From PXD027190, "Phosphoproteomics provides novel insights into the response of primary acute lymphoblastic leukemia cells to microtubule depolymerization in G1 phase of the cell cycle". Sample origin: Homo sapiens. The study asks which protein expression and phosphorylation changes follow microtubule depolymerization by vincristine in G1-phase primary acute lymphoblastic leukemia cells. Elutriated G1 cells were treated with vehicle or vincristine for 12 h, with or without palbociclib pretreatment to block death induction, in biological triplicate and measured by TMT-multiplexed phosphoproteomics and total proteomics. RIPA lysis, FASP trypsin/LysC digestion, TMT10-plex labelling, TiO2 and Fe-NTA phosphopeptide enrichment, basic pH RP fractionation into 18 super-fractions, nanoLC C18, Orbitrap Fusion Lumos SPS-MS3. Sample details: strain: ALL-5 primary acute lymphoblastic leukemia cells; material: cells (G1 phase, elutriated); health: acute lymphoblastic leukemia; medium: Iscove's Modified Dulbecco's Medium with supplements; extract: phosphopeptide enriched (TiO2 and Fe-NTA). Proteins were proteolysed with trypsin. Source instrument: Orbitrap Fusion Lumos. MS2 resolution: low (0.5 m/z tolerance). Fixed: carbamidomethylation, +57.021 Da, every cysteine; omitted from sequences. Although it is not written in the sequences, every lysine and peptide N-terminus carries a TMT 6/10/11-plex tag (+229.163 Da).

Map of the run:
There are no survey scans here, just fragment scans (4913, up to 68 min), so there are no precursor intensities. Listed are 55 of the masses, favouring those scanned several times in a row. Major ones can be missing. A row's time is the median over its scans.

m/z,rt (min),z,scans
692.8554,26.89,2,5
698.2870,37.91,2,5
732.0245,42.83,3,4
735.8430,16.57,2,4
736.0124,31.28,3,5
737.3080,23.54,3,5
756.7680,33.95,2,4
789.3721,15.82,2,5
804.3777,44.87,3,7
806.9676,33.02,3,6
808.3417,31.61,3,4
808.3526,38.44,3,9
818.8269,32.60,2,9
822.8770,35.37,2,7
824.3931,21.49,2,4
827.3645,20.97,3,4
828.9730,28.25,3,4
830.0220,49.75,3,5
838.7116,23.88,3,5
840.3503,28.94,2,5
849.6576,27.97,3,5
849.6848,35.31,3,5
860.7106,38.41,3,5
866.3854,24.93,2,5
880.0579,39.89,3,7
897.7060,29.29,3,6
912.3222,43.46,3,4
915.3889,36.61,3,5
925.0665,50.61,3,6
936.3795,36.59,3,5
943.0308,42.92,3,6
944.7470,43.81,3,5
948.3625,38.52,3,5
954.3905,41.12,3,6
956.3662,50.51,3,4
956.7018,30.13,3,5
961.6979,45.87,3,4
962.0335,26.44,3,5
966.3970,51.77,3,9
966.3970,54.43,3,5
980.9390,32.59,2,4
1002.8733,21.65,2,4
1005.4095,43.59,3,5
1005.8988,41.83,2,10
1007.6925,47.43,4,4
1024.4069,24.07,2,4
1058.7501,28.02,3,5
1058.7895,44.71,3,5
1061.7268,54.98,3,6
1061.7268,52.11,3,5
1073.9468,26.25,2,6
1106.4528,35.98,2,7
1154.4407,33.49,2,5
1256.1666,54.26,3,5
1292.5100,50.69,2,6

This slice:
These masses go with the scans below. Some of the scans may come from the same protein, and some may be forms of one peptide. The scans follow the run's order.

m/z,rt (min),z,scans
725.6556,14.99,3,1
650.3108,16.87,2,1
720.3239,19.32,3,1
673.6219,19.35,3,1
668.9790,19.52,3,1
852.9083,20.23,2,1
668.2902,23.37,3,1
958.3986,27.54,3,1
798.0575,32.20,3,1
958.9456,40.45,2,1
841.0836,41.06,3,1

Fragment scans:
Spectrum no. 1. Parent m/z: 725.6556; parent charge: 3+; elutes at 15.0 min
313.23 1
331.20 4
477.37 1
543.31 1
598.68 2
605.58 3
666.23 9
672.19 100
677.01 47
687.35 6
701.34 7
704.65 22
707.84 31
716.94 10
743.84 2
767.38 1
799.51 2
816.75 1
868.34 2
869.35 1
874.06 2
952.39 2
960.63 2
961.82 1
Peak annotations:
- y2, 331.20
- y9^2, 605.58
- y11-18^2, 743.84
Match: GAGQQQS(ph)QEMM(ox)EVDRR
Match confidence: 0.45
Close rivals: GAGQQQS(ph)QEM(ox)MEVDRR (0.45)

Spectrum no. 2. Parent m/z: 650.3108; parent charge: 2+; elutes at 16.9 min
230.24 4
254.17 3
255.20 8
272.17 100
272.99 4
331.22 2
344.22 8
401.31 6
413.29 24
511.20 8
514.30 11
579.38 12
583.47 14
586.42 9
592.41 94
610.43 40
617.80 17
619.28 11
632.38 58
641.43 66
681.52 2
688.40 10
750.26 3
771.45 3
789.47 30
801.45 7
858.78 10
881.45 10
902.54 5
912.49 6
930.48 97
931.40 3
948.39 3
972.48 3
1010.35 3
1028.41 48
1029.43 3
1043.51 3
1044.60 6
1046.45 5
Peak annotations:
- y2, 272.17
- b7-98, 930.48
- p-18^2, 641.43
- b7, 1028.41
- y7, 789.47
- b2-98, 413.29
- y4 or b3-98, 514.30
- y6 or b5-98, 688.40
- b6-18, 881.45
- b2, 511.20
- y2-17, 255.20
- b1, 344.22
- b6-98, 801.45
- y3, 401.31
- b7-98+i, 931.40
- y2-18, 254.17
- b7+i, 1029.43
- b7-18, 1010.35
- y7-18, 771.45
Match: NS(ph)TSSIEPR
Match confidence: 0.95
Close rivals: n/a

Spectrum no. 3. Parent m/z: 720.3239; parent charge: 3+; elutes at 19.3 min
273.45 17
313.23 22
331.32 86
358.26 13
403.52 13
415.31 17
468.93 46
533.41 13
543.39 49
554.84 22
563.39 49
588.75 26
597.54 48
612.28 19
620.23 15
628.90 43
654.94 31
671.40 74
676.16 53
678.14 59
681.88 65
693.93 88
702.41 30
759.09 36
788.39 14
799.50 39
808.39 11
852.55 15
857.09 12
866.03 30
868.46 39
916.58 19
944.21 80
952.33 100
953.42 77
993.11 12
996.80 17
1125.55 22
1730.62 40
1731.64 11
Peak annotations:
- y2, 331.32
- b15-98^2, 944.21
- b5, 671.40
- b10^2, 678.14
- b9-98^2, 563.39
- b4, 543.39
- y9^2, 597.54
- y7^2, 468.93
- b10-98^2, 628.90
- b7-98, 868.46
- b6, 799.50
- b12-98^2, 759.09
- b14-98^2, 866.03
- y9-18^2 or y9-17^2, 588.75
- y2-18, 313.23
- b9-98, 1125.55
- b9^2, 612.28
- y4^2, 273.45
- b3, 415.31
- y14-98^2, 852.55
- y6-17, 788.39
- y8^2, 533.41
- b2, 358.26
- y6^2, 403.52
- b15^2, 993.11
Match: GAGQQQS(ph)QEMMEVDRR
Match confidence: 0.99
Close rivals: n/a

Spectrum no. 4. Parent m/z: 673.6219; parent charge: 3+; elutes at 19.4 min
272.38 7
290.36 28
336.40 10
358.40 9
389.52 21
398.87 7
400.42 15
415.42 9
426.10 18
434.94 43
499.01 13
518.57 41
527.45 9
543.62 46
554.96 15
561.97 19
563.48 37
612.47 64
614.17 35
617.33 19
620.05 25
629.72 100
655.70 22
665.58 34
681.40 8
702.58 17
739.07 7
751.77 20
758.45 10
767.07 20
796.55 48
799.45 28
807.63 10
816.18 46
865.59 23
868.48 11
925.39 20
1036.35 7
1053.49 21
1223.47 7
Compared with scan 3, this peptide measures about 140.11 Da lighter. Shared peaks include scan 3's b2, b3, b4, b6 and b9^2. Shifted by that mass, divided by the ion's charge: scan 3's y7^2 to 398.87 (y6^2 here), y9^2 to 527.45 (y8^2 here).
Peak annotations:
- b9^2, 612.47
- y6, 796.55
- b12^2, 816.18
- b4, 543.62
- b7-98^2, 434.94
- y4, 518.57
- b9-98^2, 563.48
- y5, 665.58
- b6, 799.45
- y2, 290.36
- b13^2, 865.59
- y8, 1053.49
- y3, 389.52
- y7, 925.39
- b12-98^2, 767.07
- b11^2, 751.77
- y9-98^2, 561.97
- b11-98^2, 702.58
- b6^2, 400.42
- b8-98^2, 499.01
- b5^2, 336.40
- b3, 415.42
- b2, 358.40
- y8^2, 527.45
- y6^2, 398.87
- y11^2, 739.07
- b9, 1223.47
Match: GAGQQQS(ph)QEMM(ox)EVDR
Match confidence: 0.85
Close rivals: GAGQQQS(ph)QEM(ox)MEVDR (0.10)

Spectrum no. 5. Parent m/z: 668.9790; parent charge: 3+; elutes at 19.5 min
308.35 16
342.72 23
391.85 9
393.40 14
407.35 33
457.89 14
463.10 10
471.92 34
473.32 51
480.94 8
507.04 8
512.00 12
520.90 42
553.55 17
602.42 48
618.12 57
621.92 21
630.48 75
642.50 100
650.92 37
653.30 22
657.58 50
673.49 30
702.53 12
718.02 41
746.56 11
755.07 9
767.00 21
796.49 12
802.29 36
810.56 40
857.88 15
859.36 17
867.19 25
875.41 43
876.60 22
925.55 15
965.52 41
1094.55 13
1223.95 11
Peak annotations:
- b8-98^2, 618.12
- y4, 473.32
- y5 or b7^2, 602.42
- b6^2, 520.90
- b10-98^2, 718.02
- y8, 965.52
- b12-98^2, 810.56
- y7, 802.29
- b6-98^2, 471.92
- b5-98^2, 407.35
- y6, 673.49
- b13-98^2, 867.19
- b4-98^2, 342.72
- b9-98^2, 653.30
- b10^2, 767.00
- b12^2, 859.36
- b7-98^2, 553.55
- b3^2, 308.35
- y9, 1094.55
- b9^2, 702.53
- b11-98^2, 746.56
- b4^2, 391.85
Match: TQRS(ph)EEYEAEGQLR
Match confidence: 0.95
Close rivals: n/a

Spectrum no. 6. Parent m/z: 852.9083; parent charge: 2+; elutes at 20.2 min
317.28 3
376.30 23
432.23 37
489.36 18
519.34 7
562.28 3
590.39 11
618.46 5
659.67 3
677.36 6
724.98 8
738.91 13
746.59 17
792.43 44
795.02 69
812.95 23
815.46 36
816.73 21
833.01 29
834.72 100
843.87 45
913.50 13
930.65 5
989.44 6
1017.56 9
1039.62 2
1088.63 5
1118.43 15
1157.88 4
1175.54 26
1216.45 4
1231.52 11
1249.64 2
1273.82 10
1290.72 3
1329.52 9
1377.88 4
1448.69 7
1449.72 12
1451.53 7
Peak annotations:
- p-18^2, 843.87
- b6, 792.43
- b2, 432.23
- y5-98, 815.46
- y9-98, 1175.54
- y1, 376.30
- y2, 489.36
- y4, 746.59
- b9-98, 1118.43
- y5, 913.50
- b4, 590.39
- b10-98, 1231.52
- y9, 1273.82
- y7-98, 1017.56
- b10, 1329.52
- b3, 519.34
- b5, 677.36
- b8-98, 989.44
- y3, 618.46
- y8-98, 1088.63
- y6-98, 930.65
- b9, 1216.45
- y10-98, 1290.72
- a4, 562.28
- b1, 317.28
Match: SDSASDS(ph)QEIK
Match confidence: 0.99
Close rivals: n/a

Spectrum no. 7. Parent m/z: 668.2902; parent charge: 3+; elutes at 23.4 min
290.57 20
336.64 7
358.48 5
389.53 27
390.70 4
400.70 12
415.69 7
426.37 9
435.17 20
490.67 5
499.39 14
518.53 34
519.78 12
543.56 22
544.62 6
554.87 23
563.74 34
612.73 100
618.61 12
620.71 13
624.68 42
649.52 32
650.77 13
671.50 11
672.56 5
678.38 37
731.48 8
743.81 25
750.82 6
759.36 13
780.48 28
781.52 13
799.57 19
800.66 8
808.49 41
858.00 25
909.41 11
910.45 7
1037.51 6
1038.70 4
Compared with scan 4, this peptide measures about 16.00 Da lighter. The peaks in common include scan 4's b3, b4, b6, b6^2, b9^2, y2, y3 and y4. Shifted by that mass, divided by the ion's charge: that scan's b11^2 to 743.81, y5 to 649.52, y6 to 780.48, y7 to 909.41, y8 to 1037.51.
Peak annotations:
- b9^2, 612.73
- y4, 518.53
- b9-98^2, 563.74
- y5, 649.52
- y6, 780.48
- y3, 389.53
- b11^2, 743.81
- b4, 543.56
- b7-98^2, 435.17
- y2, 290.57
- b6, 799.57
- y6+i, 781.52
- b6^2, 400.70
- y7, 909.41
- b5, 671.50
- b6+i, 800.66
- b3, 415.69
- y7+i, 910.45
- b4+i, 544.62
- y8, 1037.51
- b5+i, 672.56
- b2, 358.48
- y3+i, 390.70
- y8+i, 1038.70
Match: GAGQQQS(ph)QEMMEVDR
Match confidence: 0.99
Close rivals: n/a

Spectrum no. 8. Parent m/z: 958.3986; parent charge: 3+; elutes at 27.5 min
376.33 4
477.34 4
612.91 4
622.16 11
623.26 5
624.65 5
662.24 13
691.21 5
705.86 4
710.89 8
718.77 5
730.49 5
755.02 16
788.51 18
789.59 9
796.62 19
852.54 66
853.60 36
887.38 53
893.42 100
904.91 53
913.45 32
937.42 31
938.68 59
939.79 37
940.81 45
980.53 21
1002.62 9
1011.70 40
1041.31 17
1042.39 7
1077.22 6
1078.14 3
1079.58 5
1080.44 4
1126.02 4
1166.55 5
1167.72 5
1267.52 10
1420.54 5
Peak annotations:
- y5, 852.54
- b16^2, 1011.70
- y5+i, 853.60
- y6, 980.53
- b7, 1041.31
- b12-98^2, 755.02
- b10-98^2, 662.24
- b4, 622.16
- y9, 1267.52
- b16-18^2, 1002.62
- b10^2, 710.89
- b7+i, 1042.39
- y17-98^2, 1077.22
- b4+i, 623.26
- y15-98^3, 624.65
- b10, 1420.54
- y7, 1079.58
- b5-98, 691.21
- y8, 1166.55
- y1, 376.33
- y2, 477.34
Match: YGGDS(ph)DHPS(ph)DGETSVQPMM(ox)TK
Match confidence: 0.55
Close rivals: YGGDS(ph)DHPS(ph)DGETSVQPM(ox)MTK (0.30); YGGDS(ph)DHPSDGETS(ph)VQPMM(ox)TK (0.05)

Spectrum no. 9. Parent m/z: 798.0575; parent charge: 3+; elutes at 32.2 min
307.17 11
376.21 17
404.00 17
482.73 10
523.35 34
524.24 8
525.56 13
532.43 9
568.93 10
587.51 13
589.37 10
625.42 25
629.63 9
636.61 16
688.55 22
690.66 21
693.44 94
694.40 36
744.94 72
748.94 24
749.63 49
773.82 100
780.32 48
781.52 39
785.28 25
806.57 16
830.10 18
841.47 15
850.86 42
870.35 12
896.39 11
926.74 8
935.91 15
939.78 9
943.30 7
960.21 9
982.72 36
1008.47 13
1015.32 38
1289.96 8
Peak annotations:
- y4, 693.44
- b18-98^2, 744.94
- b19^2, 850.86
- y4+i, 694.40
- y2, 523.35
- b17-98^2, 688.55
- b20-98^2, 830.10
- y1, 376.21
- y5, 806.57
- y3 or b14^2, 636.61
- b19-18^2, 841.47
- b21^2, 935.91
- b8, 870.35
- b5, 589.37
- b4, 532.43
- b22-98^2, 960.21
- b21-18^2, 926.74
- y2+i, 524.24
Match: SSGAGGGS(ph)GSGGSGSGGLIGLM(ox)K
Match confidence: 0.30
Close rivals: SSGAGGGSGSGGS(ph)GSGGLIGLM(ox)K (0.15); SSGAGGGSGSGGSGS(ph)GGLIGLM(ox)K (0.15); SSGAGGGSGS(ph)GGSGSGGLIGLM(ox)K (0.15)

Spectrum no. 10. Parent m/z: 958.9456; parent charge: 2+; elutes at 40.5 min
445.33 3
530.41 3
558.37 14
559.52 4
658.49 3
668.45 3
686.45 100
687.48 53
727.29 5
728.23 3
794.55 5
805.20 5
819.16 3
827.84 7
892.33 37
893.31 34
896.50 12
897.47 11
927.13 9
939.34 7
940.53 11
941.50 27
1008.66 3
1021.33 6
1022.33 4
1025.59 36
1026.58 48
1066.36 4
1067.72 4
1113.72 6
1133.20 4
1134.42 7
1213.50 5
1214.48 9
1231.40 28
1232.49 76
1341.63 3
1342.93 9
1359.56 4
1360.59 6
Peak annotations:
- b4, 686.45
- b4+i, 687.48
- y7, 892.33
- b7, 1025.59
- y10, 1231.40
- b3, 558.37
- b6, 896.50
- y10-17, 1214.48
- y9, 1134.42
- y8, 1021.33
- y6, 805.20
- y8+i, 1022.33
- b3+i, 559.52
- y11, 1359.56
- a4, 658.49
- a3, 530.41
- b4-18, 668.45
- b2, 445.33
- b7-17, 1008.66
Match: TNLQPLESTQS(ph)QDF
Match confidence: 0.90
Close rivals: n/a

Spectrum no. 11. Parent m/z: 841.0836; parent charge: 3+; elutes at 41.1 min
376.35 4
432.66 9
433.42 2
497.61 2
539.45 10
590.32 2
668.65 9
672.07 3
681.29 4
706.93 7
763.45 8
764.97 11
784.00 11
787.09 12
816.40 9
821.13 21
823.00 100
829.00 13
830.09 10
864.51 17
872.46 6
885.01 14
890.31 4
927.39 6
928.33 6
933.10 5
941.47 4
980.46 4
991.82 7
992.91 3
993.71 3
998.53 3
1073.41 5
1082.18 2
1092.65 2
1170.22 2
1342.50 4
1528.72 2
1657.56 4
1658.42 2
Peak annotations:
- y5, 864.51
- b14-98^2, 829.00
- b12^2, 764.97
- y2, 539.45
- y12-18^2, 816.40
- y3, 668.65
- y5^2, 432.66
- b15^2, 927.39
- b6, 872.46
- b17^2, 1073.41
- y1, 376.35
- b13, 1657.56
- b7-98, 941.47
- b10, 1342.50
- b10^2, 672.07
- b13+i, 1658.42
- y8^2, 590.32
- b12, 1528.72
Match: LLESSLS(ph)SSEGEEPVEYK
Match confidence: 0.35
Close rivals: LLESSLSS(ph)SEGEEPVEYK (0.30); LLESSLSSS(ph)EGEEPVEYK (0.20); LLESS(ph)LSSSEGEEPVEYK (0.05)

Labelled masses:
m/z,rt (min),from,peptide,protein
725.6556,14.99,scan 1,GAGQQQS(ph)QEMM(ox)EVDRR (site uncertain),PPP1R7
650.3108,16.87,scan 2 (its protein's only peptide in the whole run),NS(ph)TSSIEPR,MAP4K4 (or a close relative) (rests on one peptide)
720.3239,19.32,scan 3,GAGQQQS(ph)QEMMEVDRR,PPP1R7
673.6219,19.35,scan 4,GAGQQQS(ph)QEMM(ox)EVDR (site uncertain),PPP1R7
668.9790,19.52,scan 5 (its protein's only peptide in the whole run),TQRS(ph)EEYEAEGQLR,NIN (rests on one peptide)
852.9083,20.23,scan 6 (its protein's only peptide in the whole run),SDSASDS(ph)QEIK,NMT2 (rests on one peptide)
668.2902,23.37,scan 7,GAGQQQS(ph)QEMMEVDR,PPP1R7
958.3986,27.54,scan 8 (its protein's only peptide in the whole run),YGGDS(ph)DHPS(ph)DGETSVQPMM(ox)TK (site uncertain),DGCR8 (rests on one peptide)
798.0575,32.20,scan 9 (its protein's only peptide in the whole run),SSGAGGGS(ph)GSGGSGSGGLIGLM(ox)K (only a guess),"CBL, if the peptide is right (rests on one peptide)"
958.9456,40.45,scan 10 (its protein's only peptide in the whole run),TNLQPLESTQS(ph)QDF,GINS2 (rests on one peptide)
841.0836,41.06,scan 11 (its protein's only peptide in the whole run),LLESSLS(ph)SSEGEEPVEYK (site uncertain),ITGA5 (rests on one peptide)

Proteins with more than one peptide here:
- Scans 1, 3, 4 and 7: 2 peptides of Protein phosphatase 1 regulatory subunit 7 (PPP1R7, Q15435). These scans cover residues 6-21 of its 360 residues.